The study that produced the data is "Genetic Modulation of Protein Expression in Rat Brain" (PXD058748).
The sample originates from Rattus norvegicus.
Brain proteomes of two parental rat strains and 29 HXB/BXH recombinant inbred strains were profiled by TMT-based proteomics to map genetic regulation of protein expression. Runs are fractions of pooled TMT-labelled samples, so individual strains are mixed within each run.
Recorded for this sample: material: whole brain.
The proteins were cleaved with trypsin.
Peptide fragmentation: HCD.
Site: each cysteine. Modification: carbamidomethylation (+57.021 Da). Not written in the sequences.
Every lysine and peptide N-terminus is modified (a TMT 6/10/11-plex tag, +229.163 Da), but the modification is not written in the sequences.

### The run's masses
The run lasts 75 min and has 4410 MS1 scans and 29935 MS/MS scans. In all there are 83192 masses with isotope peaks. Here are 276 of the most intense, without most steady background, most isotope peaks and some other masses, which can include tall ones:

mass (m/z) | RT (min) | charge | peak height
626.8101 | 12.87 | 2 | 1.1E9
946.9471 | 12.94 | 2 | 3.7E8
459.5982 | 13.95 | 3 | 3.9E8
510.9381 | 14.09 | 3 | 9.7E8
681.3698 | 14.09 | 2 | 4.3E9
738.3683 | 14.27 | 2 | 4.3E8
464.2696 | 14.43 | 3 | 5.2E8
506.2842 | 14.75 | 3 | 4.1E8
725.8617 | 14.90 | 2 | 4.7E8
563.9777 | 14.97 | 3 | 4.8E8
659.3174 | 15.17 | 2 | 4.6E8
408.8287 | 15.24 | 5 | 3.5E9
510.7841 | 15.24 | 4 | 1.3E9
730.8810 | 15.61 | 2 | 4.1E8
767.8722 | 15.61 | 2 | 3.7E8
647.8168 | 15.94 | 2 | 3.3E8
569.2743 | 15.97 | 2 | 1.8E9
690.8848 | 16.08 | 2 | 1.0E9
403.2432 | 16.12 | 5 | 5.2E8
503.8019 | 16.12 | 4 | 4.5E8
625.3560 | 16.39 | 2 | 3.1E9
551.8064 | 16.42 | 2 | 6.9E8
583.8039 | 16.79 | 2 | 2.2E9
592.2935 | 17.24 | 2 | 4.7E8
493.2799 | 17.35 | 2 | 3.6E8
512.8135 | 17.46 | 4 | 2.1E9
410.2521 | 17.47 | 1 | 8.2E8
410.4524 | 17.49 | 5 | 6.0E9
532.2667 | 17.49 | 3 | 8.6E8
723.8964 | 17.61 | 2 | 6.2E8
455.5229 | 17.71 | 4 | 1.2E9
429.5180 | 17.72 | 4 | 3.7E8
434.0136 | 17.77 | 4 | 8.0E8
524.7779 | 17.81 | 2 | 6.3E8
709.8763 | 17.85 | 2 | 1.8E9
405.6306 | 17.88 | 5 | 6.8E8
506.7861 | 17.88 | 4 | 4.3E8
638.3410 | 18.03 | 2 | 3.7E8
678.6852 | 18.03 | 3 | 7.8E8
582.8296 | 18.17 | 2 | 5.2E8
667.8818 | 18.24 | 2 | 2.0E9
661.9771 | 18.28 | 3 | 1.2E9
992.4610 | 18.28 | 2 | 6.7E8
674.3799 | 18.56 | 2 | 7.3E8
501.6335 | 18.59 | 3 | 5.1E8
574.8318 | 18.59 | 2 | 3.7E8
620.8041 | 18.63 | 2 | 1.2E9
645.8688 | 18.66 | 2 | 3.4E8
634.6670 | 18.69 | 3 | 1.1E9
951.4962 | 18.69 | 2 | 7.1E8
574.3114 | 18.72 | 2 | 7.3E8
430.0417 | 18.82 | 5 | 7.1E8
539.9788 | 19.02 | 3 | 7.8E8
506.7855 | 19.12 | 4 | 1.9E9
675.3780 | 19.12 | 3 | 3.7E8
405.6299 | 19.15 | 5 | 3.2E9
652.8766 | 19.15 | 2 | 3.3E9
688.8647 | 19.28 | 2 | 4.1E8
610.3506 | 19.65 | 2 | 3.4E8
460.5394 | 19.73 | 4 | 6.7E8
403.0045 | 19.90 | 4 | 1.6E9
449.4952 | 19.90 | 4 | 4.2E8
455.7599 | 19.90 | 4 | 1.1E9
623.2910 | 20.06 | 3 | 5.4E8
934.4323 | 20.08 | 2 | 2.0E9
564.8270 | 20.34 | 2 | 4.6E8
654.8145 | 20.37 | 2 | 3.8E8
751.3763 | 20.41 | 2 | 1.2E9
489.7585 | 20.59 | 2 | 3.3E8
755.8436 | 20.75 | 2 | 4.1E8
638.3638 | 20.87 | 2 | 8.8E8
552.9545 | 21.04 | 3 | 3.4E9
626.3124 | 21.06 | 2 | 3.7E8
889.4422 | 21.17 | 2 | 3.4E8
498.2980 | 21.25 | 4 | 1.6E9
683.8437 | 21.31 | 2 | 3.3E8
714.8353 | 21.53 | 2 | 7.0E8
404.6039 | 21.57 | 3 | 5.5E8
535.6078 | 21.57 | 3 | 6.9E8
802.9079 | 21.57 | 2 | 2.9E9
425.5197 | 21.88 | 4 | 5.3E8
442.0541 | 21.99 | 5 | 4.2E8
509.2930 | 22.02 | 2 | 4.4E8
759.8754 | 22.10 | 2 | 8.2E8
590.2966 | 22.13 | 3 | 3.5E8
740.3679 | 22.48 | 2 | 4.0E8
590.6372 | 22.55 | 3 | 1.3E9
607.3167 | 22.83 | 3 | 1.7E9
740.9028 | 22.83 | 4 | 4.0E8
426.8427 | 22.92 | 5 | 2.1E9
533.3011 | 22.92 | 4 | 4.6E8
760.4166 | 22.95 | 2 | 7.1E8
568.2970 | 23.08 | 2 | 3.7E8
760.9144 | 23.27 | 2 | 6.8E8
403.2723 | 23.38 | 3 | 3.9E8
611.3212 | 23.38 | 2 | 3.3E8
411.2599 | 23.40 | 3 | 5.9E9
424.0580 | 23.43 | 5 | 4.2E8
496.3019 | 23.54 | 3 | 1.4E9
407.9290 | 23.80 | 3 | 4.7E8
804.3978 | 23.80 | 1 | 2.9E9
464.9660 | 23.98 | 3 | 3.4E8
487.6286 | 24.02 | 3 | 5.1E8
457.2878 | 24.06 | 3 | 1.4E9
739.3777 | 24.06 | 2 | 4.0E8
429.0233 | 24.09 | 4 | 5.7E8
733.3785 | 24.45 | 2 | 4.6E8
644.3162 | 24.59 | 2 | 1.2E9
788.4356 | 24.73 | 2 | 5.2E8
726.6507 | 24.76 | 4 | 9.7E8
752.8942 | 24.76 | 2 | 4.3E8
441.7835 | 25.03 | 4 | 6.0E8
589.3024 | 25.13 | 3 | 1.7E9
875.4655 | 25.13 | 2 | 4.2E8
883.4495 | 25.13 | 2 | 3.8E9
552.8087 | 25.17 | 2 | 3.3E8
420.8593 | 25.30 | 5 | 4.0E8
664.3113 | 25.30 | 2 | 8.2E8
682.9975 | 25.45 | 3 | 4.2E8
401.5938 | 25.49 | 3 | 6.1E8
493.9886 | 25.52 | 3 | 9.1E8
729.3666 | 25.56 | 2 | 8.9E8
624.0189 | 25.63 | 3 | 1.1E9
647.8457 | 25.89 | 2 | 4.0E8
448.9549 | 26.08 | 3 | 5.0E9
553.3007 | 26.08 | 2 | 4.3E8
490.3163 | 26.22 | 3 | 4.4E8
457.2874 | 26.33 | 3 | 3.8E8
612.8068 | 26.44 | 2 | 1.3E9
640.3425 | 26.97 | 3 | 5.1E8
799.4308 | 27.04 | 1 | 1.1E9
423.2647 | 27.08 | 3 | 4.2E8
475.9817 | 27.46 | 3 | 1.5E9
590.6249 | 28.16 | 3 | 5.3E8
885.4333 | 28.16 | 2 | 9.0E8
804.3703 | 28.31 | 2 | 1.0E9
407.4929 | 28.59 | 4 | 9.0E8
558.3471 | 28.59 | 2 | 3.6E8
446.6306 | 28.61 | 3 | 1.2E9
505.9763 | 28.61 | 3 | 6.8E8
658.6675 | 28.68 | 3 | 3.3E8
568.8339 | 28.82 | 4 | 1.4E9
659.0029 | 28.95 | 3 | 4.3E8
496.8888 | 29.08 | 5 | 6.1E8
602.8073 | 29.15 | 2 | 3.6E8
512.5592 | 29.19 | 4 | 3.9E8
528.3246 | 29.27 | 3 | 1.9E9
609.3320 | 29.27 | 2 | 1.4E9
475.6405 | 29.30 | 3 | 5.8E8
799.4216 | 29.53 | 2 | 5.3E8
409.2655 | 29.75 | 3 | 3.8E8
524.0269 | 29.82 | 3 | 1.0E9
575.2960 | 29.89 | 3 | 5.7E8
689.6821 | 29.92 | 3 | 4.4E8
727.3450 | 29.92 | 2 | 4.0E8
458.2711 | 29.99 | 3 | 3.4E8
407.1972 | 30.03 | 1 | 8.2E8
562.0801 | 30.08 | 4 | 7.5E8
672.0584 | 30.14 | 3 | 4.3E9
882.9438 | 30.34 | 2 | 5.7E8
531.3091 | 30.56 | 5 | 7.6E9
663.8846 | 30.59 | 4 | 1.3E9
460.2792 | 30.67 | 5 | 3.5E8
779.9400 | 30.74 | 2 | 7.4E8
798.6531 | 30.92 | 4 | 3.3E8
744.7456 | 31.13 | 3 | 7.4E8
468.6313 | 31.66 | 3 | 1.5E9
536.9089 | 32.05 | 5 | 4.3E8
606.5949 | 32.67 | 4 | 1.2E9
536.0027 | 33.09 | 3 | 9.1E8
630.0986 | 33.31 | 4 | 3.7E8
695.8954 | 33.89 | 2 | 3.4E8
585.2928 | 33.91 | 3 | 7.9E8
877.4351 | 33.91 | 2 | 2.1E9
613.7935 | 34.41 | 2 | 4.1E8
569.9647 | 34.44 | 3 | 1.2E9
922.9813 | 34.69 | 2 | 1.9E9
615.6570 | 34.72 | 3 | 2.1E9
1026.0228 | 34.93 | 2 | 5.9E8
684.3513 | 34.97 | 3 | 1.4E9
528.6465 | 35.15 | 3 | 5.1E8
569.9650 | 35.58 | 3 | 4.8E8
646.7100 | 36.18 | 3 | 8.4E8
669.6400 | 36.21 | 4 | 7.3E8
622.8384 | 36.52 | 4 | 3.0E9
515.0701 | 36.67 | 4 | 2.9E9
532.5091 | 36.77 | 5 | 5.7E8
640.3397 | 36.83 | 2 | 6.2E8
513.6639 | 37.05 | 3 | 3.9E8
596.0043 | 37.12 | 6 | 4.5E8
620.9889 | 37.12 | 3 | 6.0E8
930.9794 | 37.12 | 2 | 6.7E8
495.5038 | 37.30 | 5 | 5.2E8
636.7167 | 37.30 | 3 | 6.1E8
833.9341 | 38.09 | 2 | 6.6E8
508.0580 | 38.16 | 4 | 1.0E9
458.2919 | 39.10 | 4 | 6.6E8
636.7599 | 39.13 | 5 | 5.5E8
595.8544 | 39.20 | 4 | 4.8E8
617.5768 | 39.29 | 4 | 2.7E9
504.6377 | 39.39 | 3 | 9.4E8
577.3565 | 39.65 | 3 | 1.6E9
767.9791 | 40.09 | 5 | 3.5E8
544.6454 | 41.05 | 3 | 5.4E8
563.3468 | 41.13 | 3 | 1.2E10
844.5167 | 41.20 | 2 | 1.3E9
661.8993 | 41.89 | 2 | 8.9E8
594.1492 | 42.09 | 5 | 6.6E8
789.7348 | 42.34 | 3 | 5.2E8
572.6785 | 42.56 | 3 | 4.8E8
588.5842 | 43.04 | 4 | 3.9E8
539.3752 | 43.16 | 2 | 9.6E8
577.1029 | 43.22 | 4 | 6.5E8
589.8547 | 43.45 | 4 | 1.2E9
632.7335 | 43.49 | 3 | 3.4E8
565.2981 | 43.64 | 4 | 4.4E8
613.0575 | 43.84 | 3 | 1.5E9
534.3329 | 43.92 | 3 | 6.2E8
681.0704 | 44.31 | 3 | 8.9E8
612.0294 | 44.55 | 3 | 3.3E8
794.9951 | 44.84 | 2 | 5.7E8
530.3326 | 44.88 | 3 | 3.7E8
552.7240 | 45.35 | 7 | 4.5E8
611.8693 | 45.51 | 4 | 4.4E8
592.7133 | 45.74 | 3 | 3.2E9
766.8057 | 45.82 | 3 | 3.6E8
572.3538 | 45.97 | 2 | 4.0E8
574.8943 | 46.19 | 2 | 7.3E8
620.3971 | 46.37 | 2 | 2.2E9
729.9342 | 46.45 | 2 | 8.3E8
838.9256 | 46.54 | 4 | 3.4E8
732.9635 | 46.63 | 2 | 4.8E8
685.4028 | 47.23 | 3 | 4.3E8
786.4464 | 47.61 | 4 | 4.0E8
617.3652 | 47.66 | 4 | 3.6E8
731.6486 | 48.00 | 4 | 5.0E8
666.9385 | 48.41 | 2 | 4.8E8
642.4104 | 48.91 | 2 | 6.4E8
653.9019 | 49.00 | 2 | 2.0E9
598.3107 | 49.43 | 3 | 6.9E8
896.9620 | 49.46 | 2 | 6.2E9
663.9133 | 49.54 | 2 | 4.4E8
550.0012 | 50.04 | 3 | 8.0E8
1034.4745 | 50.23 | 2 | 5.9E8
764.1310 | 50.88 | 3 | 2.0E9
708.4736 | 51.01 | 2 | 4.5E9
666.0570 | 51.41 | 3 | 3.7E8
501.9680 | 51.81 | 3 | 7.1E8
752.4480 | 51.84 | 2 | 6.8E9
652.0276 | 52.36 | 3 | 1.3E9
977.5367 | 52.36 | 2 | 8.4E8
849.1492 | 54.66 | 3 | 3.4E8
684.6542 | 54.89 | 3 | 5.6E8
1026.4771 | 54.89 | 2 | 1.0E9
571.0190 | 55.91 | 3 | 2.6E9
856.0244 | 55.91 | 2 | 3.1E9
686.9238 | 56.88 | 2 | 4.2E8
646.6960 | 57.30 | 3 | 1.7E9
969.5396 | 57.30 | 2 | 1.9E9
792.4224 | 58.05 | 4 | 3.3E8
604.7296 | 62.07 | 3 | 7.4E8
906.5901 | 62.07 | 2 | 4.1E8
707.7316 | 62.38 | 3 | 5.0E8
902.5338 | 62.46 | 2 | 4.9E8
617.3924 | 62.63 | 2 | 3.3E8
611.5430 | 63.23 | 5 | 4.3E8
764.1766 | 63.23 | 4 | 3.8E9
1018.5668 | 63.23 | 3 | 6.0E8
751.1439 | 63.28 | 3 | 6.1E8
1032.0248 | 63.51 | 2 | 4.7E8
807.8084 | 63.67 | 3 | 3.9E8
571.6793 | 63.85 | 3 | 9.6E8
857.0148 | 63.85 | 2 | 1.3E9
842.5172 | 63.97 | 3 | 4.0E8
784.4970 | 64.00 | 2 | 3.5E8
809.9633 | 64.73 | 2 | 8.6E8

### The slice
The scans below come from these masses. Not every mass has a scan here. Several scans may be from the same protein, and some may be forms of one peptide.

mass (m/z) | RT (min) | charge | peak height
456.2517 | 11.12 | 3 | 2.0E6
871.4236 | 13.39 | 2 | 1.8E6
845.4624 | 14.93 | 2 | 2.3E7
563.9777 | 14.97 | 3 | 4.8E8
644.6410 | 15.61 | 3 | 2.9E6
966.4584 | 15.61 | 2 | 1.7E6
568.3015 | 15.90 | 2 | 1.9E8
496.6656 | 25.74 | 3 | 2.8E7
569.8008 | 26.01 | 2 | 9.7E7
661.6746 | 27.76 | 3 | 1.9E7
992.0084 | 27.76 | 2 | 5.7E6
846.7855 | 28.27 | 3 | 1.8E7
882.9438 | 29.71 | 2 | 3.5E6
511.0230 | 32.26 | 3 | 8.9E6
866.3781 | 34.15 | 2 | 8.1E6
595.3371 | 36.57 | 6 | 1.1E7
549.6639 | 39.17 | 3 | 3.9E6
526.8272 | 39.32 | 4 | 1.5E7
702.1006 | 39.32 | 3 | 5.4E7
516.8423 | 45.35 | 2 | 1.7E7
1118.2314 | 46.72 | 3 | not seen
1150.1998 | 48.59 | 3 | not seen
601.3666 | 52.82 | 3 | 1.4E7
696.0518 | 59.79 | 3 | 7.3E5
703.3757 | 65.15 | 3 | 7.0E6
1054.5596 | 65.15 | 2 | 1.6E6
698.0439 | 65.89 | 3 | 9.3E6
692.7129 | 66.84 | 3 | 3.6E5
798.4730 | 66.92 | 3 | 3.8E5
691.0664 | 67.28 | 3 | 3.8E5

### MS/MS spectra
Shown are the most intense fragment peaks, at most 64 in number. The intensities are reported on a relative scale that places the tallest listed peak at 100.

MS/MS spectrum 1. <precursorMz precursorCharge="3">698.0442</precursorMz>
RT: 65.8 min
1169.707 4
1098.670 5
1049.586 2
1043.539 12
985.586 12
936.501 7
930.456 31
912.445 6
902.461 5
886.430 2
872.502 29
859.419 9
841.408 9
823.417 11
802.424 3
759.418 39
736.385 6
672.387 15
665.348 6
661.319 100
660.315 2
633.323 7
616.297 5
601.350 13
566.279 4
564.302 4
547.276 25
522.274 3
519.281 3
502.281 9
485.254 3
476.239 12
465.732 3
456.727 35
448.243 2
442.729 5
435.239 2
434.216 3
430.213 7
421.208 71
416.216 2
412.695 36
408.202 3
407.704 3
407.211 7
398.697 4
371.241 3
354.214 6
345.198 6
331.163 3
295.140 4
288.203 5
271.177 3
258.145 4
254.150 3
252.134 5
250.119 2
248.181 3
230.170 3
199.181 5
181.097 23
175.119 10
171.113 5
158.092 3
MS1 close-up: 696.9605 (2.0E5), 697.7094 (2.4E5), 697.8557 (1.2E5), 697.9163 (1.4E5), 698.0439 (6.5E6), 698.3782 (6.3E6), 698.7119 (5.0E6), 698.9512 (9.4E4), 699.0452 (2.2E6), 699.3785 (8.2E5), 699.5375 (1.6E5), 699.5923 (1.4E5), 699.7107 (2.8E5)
Marked peaks:
y1-NH3: 158.092
int(AV): 171.113
y1: 175.119
cleaved tag: 230.170
int(SAV): 258.145
y2-NH3: 271.177
y2: 288.203
b1: 345.198
y3-CH4SO: 371.241
y3: 435.239
a2: 448.243
b2: 476.239
y4-CH4SO: 502.281
a3: 519.281
b3: 547.276
y4: 566.279
y5-CH4SO: 601.350
a4: 633.323
b4: 661.319
y5: 665.348
y6-CH4SO: 672.387
y6: 736.385
y7-CH4SO: 759.418
y7: 823.417
b6-H2O: 841.408
b6: 859.419
y8-CH4SO: 872.502
a7: 902.461
b7-H2O: 912.445
b7: 930.456
y8: 936.501
y9-CH4SO: 985.586
b8: 1043.539
y9: 1049.586
y10-CH4SO: 1098.670
y11-CH4SO: 1169.707
What it could be: {"DMANPTALLLSAVMM(ox)LR": "high", "DMANPTALLLSAVM(ox)MLR": "very low"}

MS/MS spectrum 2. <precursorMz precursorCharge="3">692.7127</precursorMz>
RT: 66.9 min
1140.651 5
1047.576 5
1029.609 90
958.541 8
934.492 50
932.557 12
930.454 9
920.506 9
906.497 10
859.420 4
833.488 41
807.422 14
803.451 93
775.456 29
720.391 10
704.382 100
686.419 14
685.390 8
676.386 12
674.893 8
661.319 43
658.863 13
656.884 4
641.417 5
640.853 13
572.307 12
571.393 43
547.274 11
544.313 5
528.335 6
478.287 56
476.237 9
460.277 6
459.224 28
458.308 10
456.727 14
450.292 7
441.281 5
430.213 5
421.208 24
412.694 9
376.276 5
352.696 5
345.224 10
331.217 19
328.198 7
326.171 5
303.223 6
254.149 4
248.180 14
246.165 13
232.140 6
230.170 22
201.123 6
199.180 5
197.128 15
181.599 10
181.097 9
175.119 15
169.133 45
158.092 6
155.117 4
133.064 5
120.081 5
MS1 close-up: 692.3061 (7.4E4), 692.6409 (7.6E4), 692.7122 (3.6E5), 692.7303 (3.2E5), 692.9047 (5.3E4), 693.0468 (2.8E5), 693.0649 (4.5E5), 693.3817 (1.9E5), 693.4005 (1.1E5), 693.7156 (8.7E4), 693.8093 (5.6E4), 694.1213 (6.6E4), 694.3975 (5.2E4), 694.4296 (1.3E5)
Against scan 1, the neutral mass is about 15.99 Da lighter. The peaks in common include that scan's b2, b3, b4, b6, b7 and y1. Shifted by that mass: that scan's y6 to 720.391, y7 to 807.422, y8 to 920.506.
Marked peaks:
y1-NH3: 158.092
y1: 175.119
cleaved tag: 230.170
b2: 476.237
b3: 547.274
b4: 661.319
y6: 720.391
y7: 807.422
b6: 859.420
y8: 920.506
b7: 930.454
What it could be: {"DMANPTALLLSAVMMLR": "high"}

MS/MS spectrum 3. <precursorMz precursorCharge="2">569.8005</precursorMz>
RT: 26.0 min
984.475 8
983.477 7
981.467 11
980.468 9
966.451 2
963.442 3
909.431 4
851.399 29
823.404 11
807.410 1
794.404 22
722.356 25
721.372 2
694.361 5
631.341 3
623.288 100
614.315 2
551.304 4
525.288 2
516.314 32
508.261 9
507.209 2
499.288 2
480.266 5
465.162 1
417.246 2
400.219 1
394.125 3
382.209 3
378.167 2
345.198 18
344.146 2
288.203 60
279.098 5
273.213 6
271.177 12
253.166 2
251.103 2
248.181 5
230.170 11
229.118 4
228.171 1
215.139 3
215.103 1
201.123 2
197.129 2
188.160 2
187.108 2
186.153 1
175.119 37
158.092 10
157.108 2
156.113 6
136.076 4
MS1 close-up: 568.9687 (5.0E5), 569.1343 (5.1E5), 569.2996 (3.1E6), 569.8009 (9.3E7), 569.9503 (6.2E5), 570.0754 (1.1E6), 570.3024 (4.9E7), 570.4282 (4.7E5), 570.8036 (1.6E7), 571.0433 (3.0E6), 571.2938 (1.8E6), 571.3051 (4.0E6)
Marked peaks:
immonium Y: 136.076
y1-H2O: 157.108
y1-NH3: 158.092
y1: 175.119
int(DV-CO): 187.108
int(VE-CO): 201.123
int(DV): 215.103
int(VE): 229.118
cleaved tag: 230.170
int(YD-CO): 251.103
y2-NH3: 271.177
int(YD): 279.098
y2: 288.203
int(DVE): 344.146
b1: 345.198
int(YDV): 378.167
y3-NH3: 400.219
y3: 417.246
a2: 480.266
y4-NH3: 499.288
int(YDVE): 507.209
b2: 508.261
y4: 516.314
y5-NH3: 614.315
b3: 623.288
y5: 631.341
a4: 694.361
b4: 722.356
y6: 794.404
a5: 823.404
b5: 851.399
What it could be: {"DYDVEIR": "very high"}

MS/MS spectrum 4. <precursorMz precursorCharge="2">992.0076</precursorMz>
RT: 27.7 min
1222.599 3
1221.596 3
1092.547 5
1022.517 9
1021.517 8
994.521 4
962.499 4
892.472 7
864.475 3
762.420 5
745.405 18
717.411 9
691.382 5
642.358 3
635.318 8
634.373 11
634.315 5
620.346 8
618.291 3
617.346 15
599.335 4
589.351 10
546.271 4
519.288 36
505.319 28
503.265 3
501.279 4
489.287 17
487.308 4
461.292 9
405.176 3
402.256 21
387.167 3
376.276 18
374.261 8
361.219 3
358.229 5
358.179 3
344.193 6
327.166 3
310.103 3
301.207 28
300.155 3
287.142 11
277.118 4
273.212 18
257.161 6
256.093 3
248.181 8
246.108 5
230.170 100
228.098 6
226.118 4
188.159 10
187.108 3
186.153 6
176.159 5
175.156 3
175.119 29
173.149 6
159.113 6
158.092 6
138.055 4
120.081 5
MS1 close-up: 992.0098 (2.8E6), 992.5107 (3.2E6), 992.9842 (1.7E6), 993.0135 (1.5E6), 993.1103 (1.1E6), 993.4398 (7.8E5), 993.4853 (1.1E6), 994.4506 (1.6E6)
Marked peaks:
immonium F: 120.081
cleaved tag: 230.170
a1: 273.212
b1: 301.207
a2: 374.261
y1: 376.276
int(QFE-H2O): 387.167
b2: 402.256
int(QFE): 405.176
a3: 461.292
y2-H2O: 487.308
b3: 489.287
y2: 505.319
y8²⁺: 546.271
a4: 589.351
b4-H2O: 599.335
b4: 617.346
y3: 620.346
y4: 691.382
a5: 717.411
b5: 745.405
y5: 762.420
a6: 864.475
b6: 892.472
y7: 962.499
b7: 1021.517
b7+i: 1022.517
b8: 1092.547
b9: 1221.596
b9+i: 1222.599
What it could be: {"ATSQQFEAEAADEK": "very high"}

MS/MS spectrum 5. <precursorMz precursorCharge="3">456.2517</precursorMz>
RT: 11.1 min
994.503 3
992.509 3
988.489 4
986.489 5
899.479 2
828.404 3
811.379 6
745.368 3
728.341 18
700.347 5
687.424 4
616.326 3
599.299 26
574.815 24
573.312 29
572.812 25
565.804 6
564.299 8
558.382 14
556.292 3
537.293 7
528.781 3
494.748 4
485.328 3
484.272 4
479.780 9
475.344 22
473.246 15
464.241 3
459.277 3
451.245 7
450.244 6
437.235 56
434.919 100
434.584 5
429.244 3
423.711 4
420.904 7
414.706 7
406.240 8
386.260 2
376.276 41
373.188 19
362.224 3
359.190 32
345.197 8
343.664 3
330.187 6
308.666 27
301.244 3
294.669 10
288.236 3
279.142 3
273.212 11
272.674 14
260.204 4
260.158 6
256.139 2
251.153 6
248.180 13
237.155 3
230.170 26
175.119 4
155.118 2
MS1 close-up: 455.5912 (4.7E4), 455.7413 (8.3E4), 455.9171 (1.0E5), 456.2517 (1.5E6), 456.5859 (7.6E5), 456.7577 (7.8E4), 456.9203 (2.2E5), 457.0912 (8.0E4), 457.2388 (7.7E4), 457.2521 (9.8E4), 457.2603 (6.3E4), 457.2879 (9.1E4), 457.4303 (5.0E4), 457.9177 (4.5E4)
Marked peaks:
cleaved tag: 230.170
b2²⁺: 251.153
b3²⁺: 308.666
b1: 345.197
b4²⁺: 373.188
y1: 376.276
precursor-CH4SO³⁺: 434.919
precursor-H2O³⁺: 450.244
y2: 475.344
b2-NH3: 484.272
y3-CH4SO: 558.382
b3-NH3: 599.299
b3: 616.326
y4-CH4SO: 687.424
b4-NH3: 728.341
b4: 745.368
b5-CH4SO: 828.404
What it could be: {"DRDEM(ox)VK": "very high"}

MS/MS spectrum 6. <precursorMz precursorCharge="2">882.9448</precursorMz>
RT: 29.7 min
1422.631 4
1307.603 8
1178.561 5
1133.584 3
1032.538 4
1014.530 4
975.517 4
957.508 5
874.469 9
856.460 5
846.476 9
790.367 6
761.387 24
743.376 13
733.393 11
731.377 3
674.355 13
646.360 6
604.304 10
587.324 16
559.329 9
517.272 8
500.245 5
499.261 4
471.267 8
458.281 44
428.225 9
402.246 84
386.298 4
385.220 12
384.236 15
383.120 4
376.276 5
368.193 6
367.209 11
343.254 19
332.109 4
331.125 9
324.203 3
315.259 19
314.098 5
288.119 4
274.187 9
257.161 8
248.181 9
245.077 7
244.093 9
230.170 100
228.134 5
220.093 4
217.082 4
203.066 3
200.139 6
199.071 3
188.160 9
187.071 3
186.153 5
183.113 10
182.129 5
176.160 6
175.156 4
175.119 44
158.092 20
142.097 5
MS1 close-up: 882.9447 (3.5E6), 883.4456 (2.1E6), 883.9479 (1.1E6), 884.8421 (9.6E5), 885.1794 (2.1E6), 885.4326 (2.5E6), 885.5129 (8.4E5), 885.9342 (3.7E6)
Marked peaks:
y1-NH3: 158.092
y1: 175.119
int(GE): 187.071
int(ES-H2O): 199.071
int(QV-CO): 200.139
int(SD): 203.066
int(ES): 217.082
int(QV): 228.134
cleaved tag: 230.170
int(DQ): 244.093
int(DE): 245.077
y2-NH3: 257.161
y2: 274.187
int(TGE): 288.119
int(DES-H2O): 314.098
a1: 315.259
int(SDQ): 331.125
int(DES): 332.109
b1: 343.254
y3-H2O: 384.236
y3-NH3: 385.220
y3: 402.246
b2: 458.281
y4-H2O: 499.261
y4-NH3: 500.245
y4: 517.272
a3: 559.329
b3: 587.324
y5: 604.304
a4: 646.360
b4: 674.355
a5: 733.393
b5-H2O: 743.376
b5: 761.387
y7: 790.367
a6: 846.476
b6-H2O: 856.460
b6: 874.469
b7-H2O: 957.508
b7: 975.517
b8-H2O: 1014.530
b8: 1032.538
y11: 1178.561
y12: 1307.603
y13: 1422.631
What it could be: {"IDESSLTGESDQVR": "very high"}

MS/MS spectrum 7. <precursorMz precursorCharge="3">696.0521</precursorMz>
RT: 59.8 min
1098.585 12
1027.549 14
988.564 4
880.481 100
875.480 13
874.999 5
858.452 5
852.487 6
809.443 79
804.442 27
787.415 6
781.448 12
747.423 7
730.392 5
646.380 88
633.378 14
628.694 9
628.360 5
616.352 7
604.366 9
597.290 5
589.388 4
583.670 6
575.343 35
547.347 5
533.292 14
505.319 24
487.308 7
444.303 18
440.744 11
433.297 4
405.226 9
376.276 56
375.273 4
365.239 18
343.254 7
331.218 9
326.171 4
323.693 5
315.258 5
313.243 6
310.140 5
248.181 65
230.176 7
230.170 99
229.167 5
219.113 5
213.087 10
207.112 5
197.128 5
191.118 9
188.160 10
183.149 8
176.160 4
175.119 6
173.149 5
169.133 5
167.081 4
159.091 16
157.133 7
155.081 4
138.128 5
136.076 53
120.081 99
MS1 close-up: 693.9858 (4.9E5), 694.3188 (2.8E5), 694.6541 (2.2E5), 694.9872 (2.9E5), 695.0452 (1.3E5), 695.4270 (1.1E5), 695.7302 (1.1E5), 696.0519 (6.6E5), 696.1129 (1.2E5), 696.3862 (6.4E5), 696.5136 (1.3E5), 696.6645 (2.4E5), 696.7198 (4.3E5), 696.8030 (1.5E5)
Marked peaks:
immonium F: 120.081
immonium Y: 136.076
int(AF-CO): 191.118
int(AF): 219.113
cleaved tag: 230.170
b1: 331.218
y1: 376.276
b2: 444.303
y2-H2O: 487.308
y2: 505.319
a3: 547.347
b3: 575.343
y3-NH3: 616.352
y3: 633.378
b4: 646.380
y4-NH3: 730.392
y4: 747.423
a5: 781.448
y5-NH3: 787.415
y5: 804.442
b5: 809.443
a6: 852.487
y6-NH3: 858.452
y6: 875.480
b6: 880.481
y7: 988.564
b7: 1027.549
b8: 1098.585
What it could be: {"TLMAYAFALAGNQEK": "very high"}

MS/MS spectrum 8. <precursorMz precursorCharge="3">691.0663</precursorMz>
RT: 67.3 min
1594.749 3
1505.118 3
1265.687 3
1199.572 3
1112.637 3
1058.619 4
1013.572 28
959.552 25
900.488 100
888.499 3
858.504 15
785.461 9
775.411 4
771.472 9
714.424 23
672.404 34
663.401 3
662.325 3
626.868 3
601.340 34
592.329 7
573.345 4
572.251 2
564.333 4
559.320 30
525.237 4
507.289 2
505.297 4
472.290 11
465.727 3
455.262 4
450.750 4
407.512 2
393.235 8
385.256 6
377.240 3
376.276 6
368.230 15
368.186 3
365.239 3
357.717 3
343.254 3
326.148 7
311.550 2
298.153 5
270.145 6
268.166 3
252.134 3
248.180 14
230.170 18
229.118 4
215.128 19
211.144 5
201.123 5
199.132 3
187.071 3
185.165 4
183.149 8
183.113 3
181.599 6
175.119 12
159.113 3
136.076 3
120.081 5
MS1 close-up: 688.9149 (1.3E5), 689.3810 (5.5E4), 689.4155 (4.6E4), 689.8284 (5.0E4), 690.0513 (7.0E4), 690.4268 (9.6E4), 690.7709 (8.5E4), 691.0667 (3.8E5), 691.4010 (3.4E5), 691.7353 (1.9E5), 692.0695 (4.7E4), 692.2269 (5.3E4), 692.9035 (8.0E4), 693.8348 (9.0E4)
Marked peaks:
y1: 175.119
int(VT-H2O): 183.113
int(PI-CO): 183.149
int(AD): 187.071
int(VT): 201.123
int(PI): 211.144
int(DL): 229.118
cleaved tag: 230.170
b1: 343.254
y3-NH3: 368.230
y3: 385.256
y4-NH3: 455.262
y5: 559.320
a3: 573.345
b3: 601.340
y6: 672.404
b4: 714.424
y7: 771.472
b5: 785.461
y8: 858.504
b6: 900.488
y9: 959.552
b7: 1013.572
y10: 1058.619
b8: 1112.637
What it could be: {"LEEIADLVTSVLSSPIR": "very high"}

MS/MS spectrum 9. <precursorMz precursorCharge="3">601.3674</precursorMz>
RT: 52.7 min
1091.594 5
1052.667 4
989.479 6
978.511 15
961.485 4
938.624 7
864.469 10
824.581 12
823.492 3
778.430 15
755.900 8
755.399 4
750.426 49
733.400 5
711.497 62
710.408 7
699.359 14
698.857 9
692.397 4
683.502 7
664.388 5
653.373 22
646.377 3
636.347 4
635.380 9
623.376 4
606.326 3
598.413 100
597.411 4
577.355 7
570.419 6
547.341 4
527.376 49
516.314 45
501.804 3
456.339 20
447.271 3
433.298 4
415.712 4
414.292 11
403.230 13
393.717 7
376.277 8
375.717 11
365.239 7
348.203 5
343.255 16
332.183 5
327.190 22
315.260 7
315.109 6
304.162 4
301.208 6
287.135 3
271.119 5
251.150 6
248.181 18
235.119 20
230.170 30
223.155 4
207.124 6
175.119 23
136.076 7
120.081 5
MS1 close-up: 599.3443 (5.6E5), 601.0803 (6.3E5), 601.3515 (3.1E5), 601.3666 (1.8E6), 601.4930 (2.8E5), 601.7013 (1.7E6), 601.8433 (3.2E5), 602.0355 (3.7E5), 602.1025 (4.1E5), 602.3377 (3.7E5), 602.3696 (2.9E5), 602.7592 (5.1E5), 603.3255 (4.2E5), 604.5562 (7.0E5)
Marked peaks:
y1: 175.119
int(PH-CO): 207.124
int(HL-CO): 223.155
cleaved tag: 230.170
int(PH): 235.119
int(HL): 251.150
y2-NH3: 287.135
y2: 304.162
a1: 315.260
y5²⁺: 327.190
b1: 343.255
int(PHL): 348.203
y6²⁺: 375.717
y3: 403.230
int(PHLV): 447.271
b2: 456.339
y4: 516.314
b3: 527.376
a4: 570.419
b4: 598.413
b10-NH3²⁺: 635.380
y5-NH3: 636.347
y5: 653.373
a5: 683.502
b5: 711.497
y6-NH3: 733.400
y6: 750.426
b6: 824.581
y7: 864.469
b7: 938.624
y8-NH3: 961.485
y8: 978.511
b8: 1052.667
y9: 1091.594
What it could be: {"LLAALLNNPHLVER": "very high"}

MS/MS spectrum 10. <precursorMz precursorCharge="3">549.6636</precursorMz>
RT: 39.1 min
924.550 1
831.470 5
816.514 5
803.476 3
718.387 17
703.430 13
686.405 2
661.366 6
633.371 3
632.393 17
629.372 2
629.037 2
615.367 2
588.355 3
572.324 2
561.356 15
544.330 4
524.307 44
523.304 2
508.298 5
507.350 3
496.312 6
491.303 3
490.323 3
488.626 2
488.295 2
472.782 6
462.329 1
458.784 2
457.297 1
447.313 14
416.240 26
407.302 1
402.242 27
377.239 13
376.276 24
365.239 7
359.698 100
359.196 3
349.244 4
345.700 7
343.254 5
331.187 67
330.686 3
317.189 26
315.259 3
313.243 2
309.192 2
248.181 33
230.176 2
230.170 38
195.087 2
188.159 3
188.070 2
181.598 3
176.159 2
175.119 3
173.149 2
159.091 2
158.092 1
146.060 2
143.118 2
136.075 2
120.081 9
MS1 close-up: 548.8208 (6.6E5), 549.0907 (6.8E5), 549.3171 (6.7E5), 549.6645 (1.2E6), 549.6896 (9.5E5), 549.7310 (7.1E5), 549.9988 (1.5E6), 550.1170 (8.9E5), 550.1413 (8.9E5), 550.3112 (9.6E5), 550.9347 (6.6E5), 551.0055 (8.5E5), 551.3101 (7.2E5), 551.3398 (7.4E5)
Marked peaks:
immonium F: 120.081
int(HG): 195.087
cleaved tag: 230.170
b3²⁺: 331.187
a1: 349.244
b4²⁺: 359.698
y1: 376.276
b1: 377.239
b5²⁺: 416.240
y2: 447.313
b6²⁺: 472.782
a2: 496.312
b7²⁺: 508.298
b2: 524.307
y3-NH3: 544.330
y3: 561.356
y4-NH3: 615.367
y4: 632.393
a3: 633.371
b3: 661.366
y5-NH3: 686.405
y5: 703.430
b4: 718.387
a5: 803.476
y6: 816.514
b5: 831.470
What it could be: {"FFHGLLAANAK": "very high"}

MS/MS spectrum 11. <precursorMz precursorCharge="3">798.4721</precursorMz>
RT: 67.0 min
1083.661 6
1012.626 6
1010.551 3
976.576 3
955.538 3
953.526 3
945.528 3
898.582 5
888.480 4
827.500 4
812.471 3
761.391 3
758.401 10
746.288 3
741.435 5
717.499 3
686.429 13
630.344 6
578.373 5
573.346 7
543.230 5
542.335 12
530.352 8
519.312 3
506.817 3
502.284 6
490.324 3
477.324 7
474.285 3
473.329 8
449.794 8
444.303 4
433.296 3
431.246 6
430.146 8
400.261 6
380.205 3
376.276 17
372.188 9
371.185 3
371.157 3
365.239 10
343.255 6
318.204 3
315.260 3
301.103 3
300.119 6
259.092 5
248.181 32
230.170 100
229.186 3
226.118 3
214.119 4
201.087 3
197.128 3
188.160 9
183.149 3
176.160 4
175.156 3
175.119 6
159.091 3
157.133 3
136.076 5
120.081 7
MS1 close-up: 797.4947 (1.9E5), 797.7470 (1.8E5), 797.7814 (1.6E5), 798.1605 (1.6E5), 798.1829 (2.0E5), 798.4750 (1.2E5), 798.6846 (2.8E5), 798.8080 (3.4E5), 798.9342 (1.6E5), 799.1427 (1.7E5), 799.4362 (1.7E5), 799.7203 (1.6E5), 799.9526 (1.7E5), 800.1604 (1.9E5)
Marked peaks:
immonium Y: 136.076
cleaved tag: 230.170
y1: 376.276
b2: 444.303
y2: 477.324
b3: 573.346
y3: 578.373
b4: 686.429
y4: 741.435
y5: 812.471
b6: 898.582
b7: 1012.626
b8: 1083.661
What it could be: {"TLELLVNAIAINSAYTTK": "very high"}

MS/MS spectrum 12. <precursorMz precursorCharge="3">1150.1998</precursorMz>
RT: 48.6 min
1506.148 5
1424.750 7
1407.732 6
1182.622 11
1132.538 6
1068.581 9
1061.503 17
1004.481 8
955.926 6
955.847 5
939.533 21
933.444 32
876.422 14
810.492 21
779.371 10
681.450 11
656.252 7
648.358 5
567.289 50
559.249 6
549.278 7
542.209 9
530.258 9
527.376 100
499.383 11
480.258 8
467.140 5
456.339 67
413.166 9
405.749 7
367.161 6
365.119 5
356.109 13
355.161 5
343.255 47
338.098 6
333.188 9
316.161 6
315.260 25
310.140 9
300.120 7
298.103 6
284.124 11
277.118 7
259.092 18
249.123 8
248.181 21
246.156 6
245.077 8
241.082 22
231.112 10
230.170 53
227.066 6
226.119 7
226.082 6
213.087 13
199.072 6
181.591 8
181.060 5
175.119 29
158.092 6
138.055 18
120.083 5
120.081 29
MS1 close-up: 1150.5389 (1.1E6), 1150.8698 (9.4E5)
Marked peaks:
immonium F: 120.081
y1-NH3: 158.092
y1: 175.119
int(PD): 213.087
int(APG): 226.119
int(ED-H2O): 227.066
cleaved tag: 230.170
int(EE-H2O): 241.082
int(ED): 245.077
y2: 246.156
int(EF-CO): 249.123
int(EE): 259.092
int(EF): 277.118
int(PGE): 284.124
int(PDS): 300.120
int(PPD): 310.140
a1: 315.260
y3-NH3: 316.161
y3: 333.188
b1: 343.255
int(APGE): 355.161
int(GPPD): 367.161
int(PGEE): 413.166
b2: 456.339
y4: 480.258
a3: 499.383
b3: 527.376
int(PGEEE): 542.209
y5-H2O: 549.278
y5: 567.289
int(PGEEEN): 656.252
b5: 681.450
y7: 779.371
b6: 810.492
y8: 876.422
y9: 933.444
b7: 939.533
y10: 1004.481
y11: 1061.503
b8: 1068.581
y12: 1132.538
b9: 1182.622
b11-NH3: 1407.732
b11: 1424.750
What it could be: {"ILAPGEEENLEFEEDEEGGAGAGPPDSFSAR": "very high"}

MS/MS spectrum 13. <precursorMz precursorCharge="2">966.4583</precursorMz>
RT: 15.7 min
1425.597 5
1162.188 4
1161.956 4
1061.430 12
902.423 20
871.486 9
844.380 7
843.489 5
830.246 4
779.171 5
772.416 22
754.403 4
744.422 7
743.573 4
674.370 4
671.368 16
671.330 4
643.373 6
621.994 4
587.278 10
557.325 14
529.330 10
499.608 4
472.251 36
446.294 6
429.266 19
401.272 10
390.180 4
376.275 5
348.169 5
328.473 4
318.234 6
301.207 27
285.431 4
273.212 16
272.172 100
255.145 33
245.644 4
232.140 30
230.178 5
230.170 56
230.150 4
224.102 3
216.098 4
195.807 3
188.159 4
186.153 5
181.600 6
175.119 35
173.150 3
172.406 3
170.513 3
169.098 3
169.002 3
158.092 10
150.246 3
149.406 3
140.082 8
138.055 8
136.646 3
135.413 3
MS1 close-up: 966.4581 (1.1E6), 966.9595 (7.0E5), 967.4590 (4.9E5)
Marked peaks:
y1-NH3: 158.092
y1: 175.119
int(NT): 216.098
cleaved tag: 230.170
y2-NH3: 255.145
y2: 272.172
a1: 273.212
b1: 301.207
a2: 401.272
b2: 429.266
y4: 472.251
a3: 529.330
b3: 557.325
y5: 587.278
a4: 643.373
b4: 671.368
a5: 744.422
b5-H2O: 754.403
b5: 772.416
a6: 843.489
y8: 844.380
b6: 871.486
y10: 1061.430
What it could be: {"AQQNTVGCGAEDAEPR": "very high"}

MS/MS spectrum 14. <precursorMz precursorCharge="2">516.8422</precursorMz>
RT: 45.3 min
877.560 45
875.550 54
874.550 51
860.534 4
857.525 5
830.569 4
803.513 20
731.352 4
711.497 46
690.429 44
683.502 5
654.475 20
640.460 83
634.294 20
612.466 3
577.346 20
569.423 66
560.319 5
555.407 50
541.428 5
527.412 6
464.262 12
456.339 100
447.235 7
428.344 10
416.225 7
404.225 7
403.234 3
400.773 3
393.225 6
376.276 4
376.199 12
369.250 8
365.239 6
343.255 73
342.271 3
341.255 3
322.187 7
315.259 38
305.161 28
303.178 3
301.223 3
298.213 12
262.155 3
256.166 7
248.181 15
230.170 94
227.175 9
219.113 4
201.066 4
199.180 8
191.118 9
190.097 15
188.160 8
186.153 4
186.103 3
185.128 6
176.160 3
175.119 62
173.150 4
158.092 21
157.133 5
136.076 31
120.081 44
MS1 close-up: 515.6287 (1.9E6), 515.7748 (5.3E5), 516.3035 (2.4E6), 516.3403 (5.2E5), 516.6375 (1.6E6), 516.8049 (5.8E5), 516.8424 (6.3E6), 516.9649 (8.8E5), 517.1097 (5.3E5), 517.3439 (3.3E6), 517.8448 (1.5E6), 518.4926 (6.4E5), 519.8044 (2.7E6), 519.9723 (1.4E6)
Marked peaks:
immonium F: 120.081
int(LA-CO): 157.133
y1-NH3: 158.092
y1: 175.119
int(LA): 185.128
int(AF-CO): 191.118
int(IL-CO): 199.180
int(AF): 219.113
int(IL): 227.175
cleaved tag: 230.170
int(LAA): 256.166
int(ILA): 298.213
y2-NH3: 305.161
a1: 315.259
y2: 322.187
b1: 343.255
int(ILAA): 369.250
y3-NH3: 376.199
y3: 393.225
int(LAAF): 403.234
a2: 428.344
y4-NH3: 447.235
b2: 456.339
y4: 464.262
a3: 541.428
y5-NH3: 560.319
b3: 569.423
y5: 577.346
a4: 612.466
b4: 640.460
a5: 683.502
y6: 690.429
b5: 711.497
What it could be: {"IILAAFR": "very high"}

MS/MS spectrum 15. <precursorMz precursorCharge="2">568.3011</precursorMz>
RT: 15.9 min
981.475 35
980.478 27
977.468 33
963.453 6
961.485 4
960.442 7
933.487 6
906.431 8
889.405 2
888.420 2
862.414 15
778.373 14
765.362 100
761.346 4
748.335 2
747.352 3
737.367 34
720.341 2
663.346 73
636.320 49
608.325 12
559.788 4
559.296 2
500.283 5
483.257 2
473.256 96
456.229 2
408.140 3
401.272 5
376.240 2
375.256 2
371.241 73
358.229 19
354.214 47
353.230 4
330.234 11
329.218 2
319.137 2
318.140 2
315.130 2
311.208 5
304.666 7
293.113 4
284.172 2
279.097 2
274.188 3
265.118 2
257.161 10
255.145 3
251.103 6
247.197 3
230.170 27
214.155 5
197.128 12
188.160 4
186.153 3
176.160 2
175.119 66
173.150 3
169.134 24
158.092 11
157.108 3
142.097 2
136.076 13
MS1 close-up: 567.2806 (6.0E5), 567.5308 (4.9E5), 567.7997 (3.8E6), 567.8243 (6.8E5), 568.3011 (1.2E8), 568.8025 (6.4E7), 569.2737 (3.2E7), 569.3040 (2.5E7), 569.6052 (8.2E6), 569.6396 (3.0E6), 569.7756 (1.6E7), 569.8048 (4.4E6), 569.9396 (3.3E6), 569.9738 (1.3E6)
Marked peaks:
immonium Y: 136.076
y1-H2O: 157.108
y1-NH3: 158.092
int(PV-CO): 169.134
y1: 175.119
int(PV): 197.128
cleaved tag: 230.170
int(DY-CO): 251.103
y2-NH3: 257.161
int(YE-CO): 265.118
y2: 274.188
int(DY): 279.097
int(YE): 293.113
a1: 330.234
y3-H2O: 353.230
y3-NH3: 354.214
b1: 358.229
y3: 371.241
int(DYE): 408.140
b2-NH3: 456.229
b2: 473.256
y4-NH3: 483.257
y4: 500.283
precursor-H2O²⁺: 559.296
precursor-NH3²⁺: 559.788
a3: 608.325
b3: 636.320
y5: 663.346
a4: 737.367
b4-H2O: 747.352
b4-NH3: 748.335
y6-NH3: 761.346
b4: 765.362
y6: 778.373
b5: 862.414
a6: 933.487
b6: 961.485
What it could be: {"QDYEPVR": "very high"}

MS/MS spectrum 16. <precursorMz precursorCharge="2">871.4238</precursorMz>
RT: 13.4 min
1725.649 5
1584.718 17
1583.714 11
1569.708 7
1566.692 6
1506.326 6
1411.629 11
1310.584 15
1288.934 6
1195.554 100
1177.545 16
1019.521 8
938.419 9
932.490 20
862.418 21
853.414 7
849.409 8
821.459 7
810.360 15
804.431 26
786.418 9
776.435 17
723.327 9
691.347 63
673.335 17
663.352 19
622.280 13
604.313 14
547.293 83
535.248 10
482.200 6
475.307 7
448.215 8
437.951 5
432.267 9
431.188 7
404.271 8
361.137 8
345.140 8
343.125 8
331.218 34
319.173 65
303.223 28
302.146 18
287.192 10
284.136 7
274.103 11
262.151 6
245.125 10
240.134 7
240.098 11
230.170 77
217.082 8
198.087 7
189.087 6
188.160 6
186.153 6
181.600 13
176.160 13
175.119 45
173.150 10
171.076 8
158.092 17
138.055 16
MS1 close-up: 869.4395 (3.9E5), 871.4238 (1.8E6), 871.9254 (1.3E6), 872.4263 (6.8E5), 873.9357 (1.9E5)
Marked peaks:
y1-NH3: 158.092
int(ST-H2O): 171.076
y1: 175.119
int(ST): 189.087
int(TD): 217.082
cleaved tag: 230.170
y2-NH3: 245.125
y2: 262.151
int(TDG): 274.103
y3-NH3: 302.146
a1: 303.223
y3: 319.173
b1: 331.218
int(TDGS): 361.137
a2: 404.271
y4-NH3: 431.188
b2: 432.267
y4: 448.215
y5: 535.248
b3: 547.293
b4: 604.313
y6: 622.280
a5: 663.352
b5-H2O: 673.335
b5: 691.347
y7: 723.327
a6: 776.435
b6-H2O: 786.418
b6: 804.431
y8: 810.360
precursor-H2O²⁺: 862.418
b7: 932.490
y9: 938.419
b8: 1019.521
y12-H2O: 1177.545
y12: 1195.554
y13: 1310.584
y14: 1411.629
What it could be: {"TTDGSLQSTSSEGSR": "very high"}

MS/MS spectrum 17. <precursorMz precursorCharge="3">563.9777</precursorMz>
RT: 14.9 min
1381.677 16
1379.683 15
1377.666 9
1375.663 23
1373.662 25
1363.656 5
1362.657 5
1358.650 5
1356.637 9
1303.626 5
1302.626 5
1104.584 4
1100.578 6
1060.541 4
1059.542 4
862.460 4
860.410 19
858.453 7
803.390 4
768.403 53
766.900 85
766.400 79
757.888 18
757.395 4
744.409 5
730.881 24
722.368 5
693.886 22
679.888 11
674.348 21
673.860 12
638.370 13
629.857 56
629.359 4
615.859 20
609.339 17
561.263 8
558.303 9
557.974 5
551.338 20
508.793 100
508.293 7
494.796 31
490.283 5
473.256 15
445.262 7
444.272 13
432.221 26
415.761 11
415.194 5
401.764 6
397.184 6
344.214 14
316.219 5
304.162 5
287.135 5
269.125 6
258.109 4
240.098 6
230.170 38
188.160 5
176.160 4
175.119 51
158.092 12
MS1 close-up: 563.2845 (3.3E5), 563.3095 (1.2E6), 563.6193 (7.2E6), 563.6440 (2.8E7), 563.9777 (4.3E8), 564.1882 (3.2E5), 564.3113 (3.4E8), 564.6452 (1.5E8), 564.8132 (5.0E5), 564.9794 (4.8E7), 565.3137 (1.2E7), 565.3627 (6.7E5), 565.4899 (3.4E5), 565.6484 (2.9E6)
Marked peaks:
y1-NH3: 158.092
y1: 175.119
cleaved tag: 230.170
int(EQ-H2O): 240.098
int(EQ): 258.109
y2-NH3: 287.135
y2: 304.162
a1: 316.219
b1: 344.214
y3-NH3: 415.194
b3²⁺: 415.761
y3: 432.221
b4²⁺: 444.272
a2: 445.262
b2: 473.256
b5²⁺: 508.793
precursor-H2O³⁺: 557.974
precursor-NH3³⁺: 558.303
y4: 561.263
y8²⁺: 609.339
b7²⁺: 629.857
y9²⁺: 673.860
y5: 674.348
b8²⁺: 693.886
y6: 803.390
y7: 860.410
What it could be: {"NEKGEIEQER": "very high"}

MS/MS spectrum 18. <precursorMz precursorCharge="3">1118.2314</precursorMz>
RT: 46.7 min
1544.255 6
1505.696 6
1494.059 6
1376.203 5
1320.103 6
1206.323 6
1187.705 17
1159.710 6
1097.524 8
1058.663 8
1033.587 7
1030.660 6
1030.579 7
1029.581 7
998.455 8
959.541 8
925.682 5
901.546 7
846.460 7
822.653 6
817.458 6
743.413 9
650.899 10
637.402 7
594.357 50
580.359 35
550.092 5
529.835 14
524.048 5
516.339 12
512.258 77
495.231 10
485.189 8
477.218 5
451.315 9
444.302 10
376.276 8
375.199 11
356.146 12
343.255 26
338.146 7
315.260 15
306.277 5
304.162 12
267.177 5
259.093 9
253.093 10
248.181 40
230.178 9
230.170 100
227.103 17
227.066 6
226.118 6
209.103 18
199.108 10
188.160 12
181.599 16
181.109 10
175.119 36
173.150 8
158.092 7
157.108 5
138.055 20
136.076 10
Marked peaks:
y1-H2O: 157.108
y1-NH3: 158.092
y1: 175.119
cleaved tag: 230.170
y2: 304.162
a1: 315.260
int(HAE): 338.146
b1: 343.255
int(PEE): 356.146
y3: 375.199
b2: 444.302
int(PEEE): 485.189
y4-NH3: 495.231
y4: 512.258
b5²⁺: 529.835
b6²⁺: 594.357
b7²⁺: 650.899
y8: 998.455
b5: 1058.663
y9: 1097.524
a6: 1159.710
b6: 1187.705
What it could be: {"LTQKEEIPEEELNEDVEEIDHAER": "high"}

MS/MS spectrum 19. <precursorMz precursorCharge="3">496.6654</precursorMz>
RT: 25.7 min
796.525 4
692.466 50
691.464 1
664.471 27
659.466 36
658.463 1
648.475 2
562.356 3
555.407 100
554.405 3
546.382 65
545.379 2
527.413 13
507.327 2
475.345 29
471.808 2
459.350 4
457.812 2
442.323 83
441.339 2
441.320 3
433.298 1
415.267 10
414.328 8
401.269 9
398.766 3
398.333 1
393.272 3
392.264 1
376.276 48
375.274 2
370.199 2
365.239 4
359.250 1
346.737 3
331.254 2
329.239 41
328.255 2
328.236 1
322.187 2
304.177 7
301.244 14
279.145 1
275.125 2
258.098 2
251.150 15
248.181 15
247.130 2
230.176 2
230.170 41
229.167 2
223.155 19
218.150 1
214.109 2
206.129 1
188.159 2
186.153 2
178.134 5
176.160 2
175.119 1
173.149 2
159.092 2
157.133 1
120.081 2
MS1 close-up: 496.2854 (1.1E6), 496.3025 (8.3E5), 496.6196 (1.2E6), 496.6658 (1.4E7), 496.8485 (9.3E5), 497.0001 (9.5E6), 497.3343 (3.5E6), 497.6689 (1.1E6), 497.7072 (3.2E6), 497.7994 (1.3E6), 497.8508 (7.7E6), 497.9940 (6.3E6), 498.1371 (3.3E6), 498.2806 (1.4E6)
Marked peaks:
int(LH-CO): 223.155
cleaved tag: 230.170
int(HH-CO): 247.130
int(LH): 251.150
int(HH): 275.125
a1: 301.244
int(HLA): 322.187
b1: 329.239
b4²⁺: 346.737
y1-NH3: 359.250
y1: 376.276
y5²⁺: 398.766
a2: 414.328
b5²⁺: 415.267
b2: 442.323
b6²⁺: 471.808
y2: 475.345
b7²⁺: 507.327
a3: 527.413
y3: 546.382
b3: 555.407
y4: 659.466
a4: 664.471
b4: 692.466
y5: 796.525
What it could be: {"VLLHHLAVK": "very high"}

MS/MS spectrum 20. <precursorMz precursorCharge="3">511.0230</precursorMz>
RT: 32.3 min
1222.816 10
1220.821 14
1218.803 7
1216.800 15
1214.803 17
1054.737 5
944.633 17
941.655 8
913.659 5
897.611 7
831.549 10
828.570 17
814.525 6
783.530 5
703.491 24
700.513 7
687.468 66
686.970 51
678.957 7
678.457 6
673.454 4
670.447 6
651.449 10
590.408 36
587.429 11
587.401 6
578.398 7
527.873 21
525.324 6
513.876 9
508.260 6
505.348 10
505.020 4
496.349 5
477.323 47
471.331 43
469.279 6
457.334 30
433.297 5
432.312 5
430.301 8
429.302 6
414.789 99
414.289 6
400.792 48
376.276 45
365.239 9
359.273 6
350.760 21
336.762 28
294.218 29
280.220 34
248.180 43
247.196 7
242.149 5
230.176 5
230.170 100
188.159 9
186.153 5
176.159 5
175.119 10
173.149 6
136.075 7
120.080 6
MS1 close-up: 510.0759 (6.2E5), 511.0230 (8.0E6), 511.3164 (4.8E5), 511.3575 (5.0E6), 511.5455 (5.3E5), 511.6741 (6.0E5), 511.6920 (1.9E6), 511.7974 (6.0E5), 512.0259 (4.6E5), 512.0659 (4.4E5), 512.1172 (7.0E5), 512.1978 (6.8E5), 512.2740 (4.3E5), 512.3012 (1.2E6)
Marked peaks:
cleaved tag: 230.170
int(LQ): 242.149
b1²⁺: 294.218
b2²⁺: 350.760
y1: 376.276
b3²⁺: 414.789
b4²⁺: 471.331
y2: 477.323
precursor-H2O³⁺: 505.020
precursor-NH3³⁺: 505.348
b5²⁺: 527.873
b6²⁺: 578.398
b1: 587.429
y3: 590.408
b2: 700.513
y4: 703.491
y5-NH3: 814.525
b3: 828.570
y5: 831.549
a4: 913.659
b4: 941.655
y6: 944.633
b5: 1054.737
What it could be: {"KLQLLTK": "very high"}

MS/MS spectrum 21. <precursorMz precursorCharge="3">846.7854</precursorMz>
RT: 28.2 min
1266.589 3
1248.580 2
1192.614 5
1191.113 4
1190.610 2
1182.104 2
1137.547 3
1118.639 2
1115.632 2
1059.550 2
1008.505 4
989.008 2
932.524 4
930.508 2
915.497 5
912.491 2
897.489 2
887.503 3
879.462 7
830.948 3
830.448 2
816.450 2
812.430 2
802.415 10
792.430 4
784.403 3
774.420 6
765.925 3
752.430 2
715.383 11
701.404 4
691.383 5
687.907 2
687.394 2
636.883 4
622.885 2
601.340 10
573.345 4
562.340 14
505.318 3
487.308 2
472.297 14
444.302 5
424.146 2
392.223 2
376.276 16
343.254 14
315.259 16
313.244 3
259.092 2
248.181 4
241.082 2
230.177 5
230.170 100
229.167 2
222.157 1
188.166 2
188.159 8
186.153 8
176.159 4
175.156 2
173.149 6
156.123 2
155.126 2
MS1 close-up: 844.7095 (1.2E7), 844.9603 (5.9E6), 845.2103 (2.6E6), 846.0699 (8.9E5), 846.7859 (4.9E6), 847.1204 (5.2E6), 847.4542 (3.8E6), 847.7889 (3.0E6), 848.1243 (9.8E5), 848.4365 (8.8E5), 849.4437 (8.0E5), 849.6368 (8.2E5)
Marked peaks:
cleaved tag: 230.170
int(EE-H2O): 241.082
int(EE): 259.092
a1: 315.259
b1: 343.254
y1: 376.276
a2: 444.302
b2: 472.297
y2-H2O: 487.308
y2: 505.318
y3: 562.340
a3: 573.345
b3: 601.340
b7²⁺: 636.883
y4: 691.383
b8²⁺: 701.404
b4: 715.383
b9²⁺: 765.925
y5-H2O: 774.420
b5-H2O: 784.403
y5: 792.430
b5: 802.415
y10²⁺: 812.430
b10²⁺: 830.448
b10²⁺+i: 830.948
y6: 879.462
a6: 887.503
b6-H2O: 897.489
y12²⁺: 912.491
b6: 915.497
b13²⁺: 989.008
y7: 1008.505
y8: 1137.547
y9-H2O: 1248.580
y9: 1266.589
What it could be: {"IEENSLKEEESTEGEK": "very high"}

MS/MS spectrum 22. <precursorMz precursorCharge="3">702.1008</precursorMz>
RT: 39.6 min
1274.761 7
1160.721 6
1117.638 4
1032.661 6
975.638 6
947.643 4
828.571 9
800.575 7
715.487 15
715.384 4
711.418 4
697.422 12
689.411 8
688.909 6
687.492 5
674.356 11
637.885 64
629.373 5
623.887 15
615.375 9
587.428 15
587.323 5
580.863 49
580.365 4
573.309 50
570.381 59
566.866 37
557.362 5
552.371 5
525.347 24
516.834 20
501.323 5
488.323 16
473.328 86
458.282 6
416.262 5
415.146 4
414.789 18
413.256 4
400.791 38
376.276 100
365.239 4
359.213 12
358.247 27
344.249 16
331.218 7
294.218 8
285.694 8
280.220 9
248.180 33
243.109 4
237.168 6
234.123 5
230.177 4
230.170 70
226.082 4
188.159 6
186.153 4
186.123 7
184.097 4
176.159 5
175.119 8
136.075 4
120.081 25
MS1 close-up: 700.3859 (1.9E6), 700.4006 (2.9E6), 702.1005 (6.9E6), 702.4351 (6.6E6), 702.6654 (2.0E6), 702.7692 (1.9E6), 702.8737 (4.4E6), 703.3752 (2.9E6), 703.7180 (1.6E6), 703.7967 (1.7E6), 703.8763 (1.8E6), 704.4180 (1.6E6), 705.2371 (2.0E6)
Marked peaks:
immonium F: 120.081
cleaved tag: 230.170
y2²⁺: 237.168
int(QN): 243.109
y3²⁺: 285.694
b1²⁺: 294.218
b2²⁺: 358.247
y1: 376.276
b3²⁺: 414.789
y2: 473.328
b4²⁺: 488.323
b5²⁺: 516.834
y3-H2O: 552.371
y3: 570.381
b6²⁺: 580.863
b1: 587.428
b7-NH3²⁺: 629.373
b7²⁺: 637.885
a2: 687.492
b8²⁺: 711.418
b2: 715.487
a3: 800.575
b3: 828.571
a4: 947.643
b4: 975.638
b5: 1032.661
b6: 1160.721
b7: 1274.761
What it could be: {"KQIFGQNFIPPK": "very high"}

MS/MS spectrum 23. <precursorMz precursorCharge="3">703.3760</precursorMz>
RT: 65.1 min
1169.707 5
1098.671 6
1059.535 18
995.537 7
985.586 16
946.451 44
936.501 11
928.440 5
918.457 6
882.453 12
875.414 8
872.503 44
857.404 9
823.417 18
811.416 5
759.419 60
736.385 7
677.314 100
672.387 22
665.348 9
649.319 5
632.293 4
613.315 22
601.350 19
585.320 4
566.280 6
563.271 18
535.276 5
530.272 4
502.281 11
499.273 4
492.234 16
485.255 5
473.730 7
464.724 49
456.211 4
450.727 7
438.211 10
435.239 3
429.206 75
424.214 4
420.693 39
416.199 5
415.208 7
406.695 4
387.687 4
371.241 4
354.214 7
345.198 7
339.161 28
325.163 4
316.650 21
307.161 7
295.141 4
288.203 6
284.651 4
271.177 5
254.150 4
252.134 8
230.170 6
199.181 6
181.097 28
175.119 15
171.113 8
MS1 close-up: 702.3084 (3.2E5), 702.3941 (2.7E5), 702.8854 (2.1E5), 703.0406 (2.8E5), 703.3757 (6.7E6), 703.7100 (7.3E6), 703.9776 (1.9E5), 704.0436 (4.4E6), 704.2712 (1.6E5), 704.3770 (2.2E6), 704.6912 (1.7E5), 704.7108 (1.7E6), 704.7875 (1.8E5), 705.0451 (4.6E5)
Relative to scan 1, this peptide measures about 16.00 Da heavier. Shared peaks include scan 1's y1, y2, y3, y4, y5, y6, y7 and y8. Moved by the same mass: scan 1's b2 to 492.234, b3 to 563.271, b4 to 677.314, b6 to 875.414, b7 to 946.451.
Marked peaks:
y1: 175.119
cleaved tag: 230.170
y2-NH3: 271.177
y2: 288.203
b1: 345.198
y3-CH4SO: 371.241
y3: 435.239
b2: 492.234
b3-CH4SO: 499.273
y4-CH4SO: 502.281
a3: 535.276
b3: 563.271
y4: 566.280
y5-CH4SO: 601.350
b4-CH4SO: 613.315
a4: 649.319
y5: 665.348
y6-CH4SO: 672.387
b4: 677.314
y6: 736.385
y7-CH4SO: 759.419
b6-CH4SO: 811.416
y7: 823.417
b6-H2O: 857.404
y8-CH4SO: 872.503
b6: 875.414
b7-CH4SO: 882.453
a7: 918.457
b7-H2O: 928.440
y8: 936.501
b7: 946.451
y9-CH4SO: 985.586
b8-CH4SO: 995.537
b8: 1059.535
y10-CH4SO: 1098.671
y11-CH4SO: 1169.707
What it could be: {"DM(ox)ANPTALLLSAVMM(ox)LR": "high", "DM(ox)ANPTALLLSAVM(ox)MLR": "very low"}

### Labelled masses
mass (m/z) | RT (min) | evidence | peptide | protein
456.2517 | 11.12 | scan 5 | DRDEM(ox)VK | Atp2b2
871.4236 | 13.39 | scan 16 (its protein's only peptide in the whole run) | TTDGSLQSTSSEGSR | Fmr1 (rests on one peptide)
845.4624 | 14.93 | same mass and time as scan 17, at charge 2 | NEKGEIEQER | Atp2b2 (or a close relative)
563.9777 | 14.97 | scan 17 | NEKGEIEQER | Atp2b2 (or a close relative)
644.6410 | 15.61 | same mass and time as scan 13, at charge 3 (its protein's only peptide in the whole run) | AQQNTVGCGAEDAEPR | Fn3k (rests on one peptide)
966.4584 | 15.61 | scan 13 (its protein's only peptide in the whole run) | AQQNTVGCGAEDAEPR | Fn3k (rests on one peptide)
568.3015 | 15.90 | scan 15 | QDYEPVR | Atp2b2
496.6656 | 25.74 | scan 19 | VLLHHLAVK | L1cam
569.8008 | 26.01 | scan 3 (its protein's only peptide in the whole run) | DYDVEIR | Nudt2 (rests on one peptide)
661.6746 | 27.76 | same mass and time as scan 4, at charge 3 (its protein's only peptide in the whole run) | ATSQQFEAEAADEK | Ttc33 (rests on one peptide)
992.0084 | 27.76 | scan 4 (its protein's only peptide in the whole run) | ATSQQFEAEAADEK | Ttc33 (rests on one peptide)
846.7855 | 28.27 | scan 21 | IEENSLKEEESTEGEK | Chd4
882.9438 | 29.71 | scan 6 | IDESSLTGESDQVR | Atp2b2
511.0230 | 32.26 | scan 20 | KLQLLTK | Aida
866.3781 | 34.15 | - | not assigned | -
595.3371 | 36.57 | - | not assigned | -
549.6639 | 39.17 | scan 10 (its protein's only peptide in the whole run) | FFHGLLAANAK | Hnmt (rests on one peptide)
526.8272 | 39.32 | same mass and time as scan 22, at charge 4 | KQIFGQNFIPPK | Atp2b2
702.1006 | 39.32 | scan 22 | KQIFGQNFIPPK | Atp2b2
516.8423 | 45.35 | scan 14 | IILAAFR | Atp6v1h
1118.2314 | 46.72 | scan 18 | LTQKEEIPEEELNEDVEEIDHAER | Atp2b2
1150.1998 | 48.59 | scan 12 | ILAPGEEENLEFEEDEEGGAGAGPPDSFSAR | Aida
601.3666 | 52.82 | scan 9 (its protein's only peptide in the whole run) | LLAALLNNPHLVER | Ncbp2as2 (rests on one peptide)
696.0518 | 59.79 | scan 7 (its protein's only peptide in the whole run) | TLMAYAFALAGNQEK | Mug1 (rests on one peptide)
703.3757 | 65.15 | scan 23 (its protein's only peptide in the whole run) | DM(ox)ANPTALLLSAVMM(ox)LR (site uncertain) | Idh3a (rests on one peptide)
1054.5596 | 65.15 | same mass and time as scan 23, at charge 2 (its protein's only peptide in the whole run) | DM(ox)ANPTALLLSAVMM(ox)LR (site uncertain) | Idh3a (rests on one peptide)
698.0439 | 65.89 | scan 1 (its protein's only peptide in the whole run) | DMANPTALLLSAVMM(ox)LR (site uncertain) | Idh3a (rests on one peptide)
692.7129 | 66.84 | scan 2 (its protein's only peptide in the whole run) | DMANPTALLLSAVMMLR | Idh3a (rests on one peptide)
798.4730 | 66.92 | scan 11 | TLELLVNAIAINSAYTTK | Atp2b2
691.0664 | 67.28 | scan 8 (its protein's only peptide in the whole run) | LEEIADLVTSVLSSPIR | Ppp4r3b (rests on one peptide)

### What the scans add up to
- Scans 5, 6, 11, 15, 17, 18 and 22: 7 peptides of Plasma membrane calcium-transporting ATPase 2 (Atp2b2, P11506). These scans cover residues 79-90, 236-249, 534-551, 582-588, 652-658, 768-777 and 1098-1121 of its 1243 residues. 1 of the peptides could also come from a close relative.
- Scans 12 and 20: 2 peptides of Axin interactor, dorsalization-associated protein (Aida, B1WBV1). These scans cover residues 120-150 and 285-291 of its 305 residues.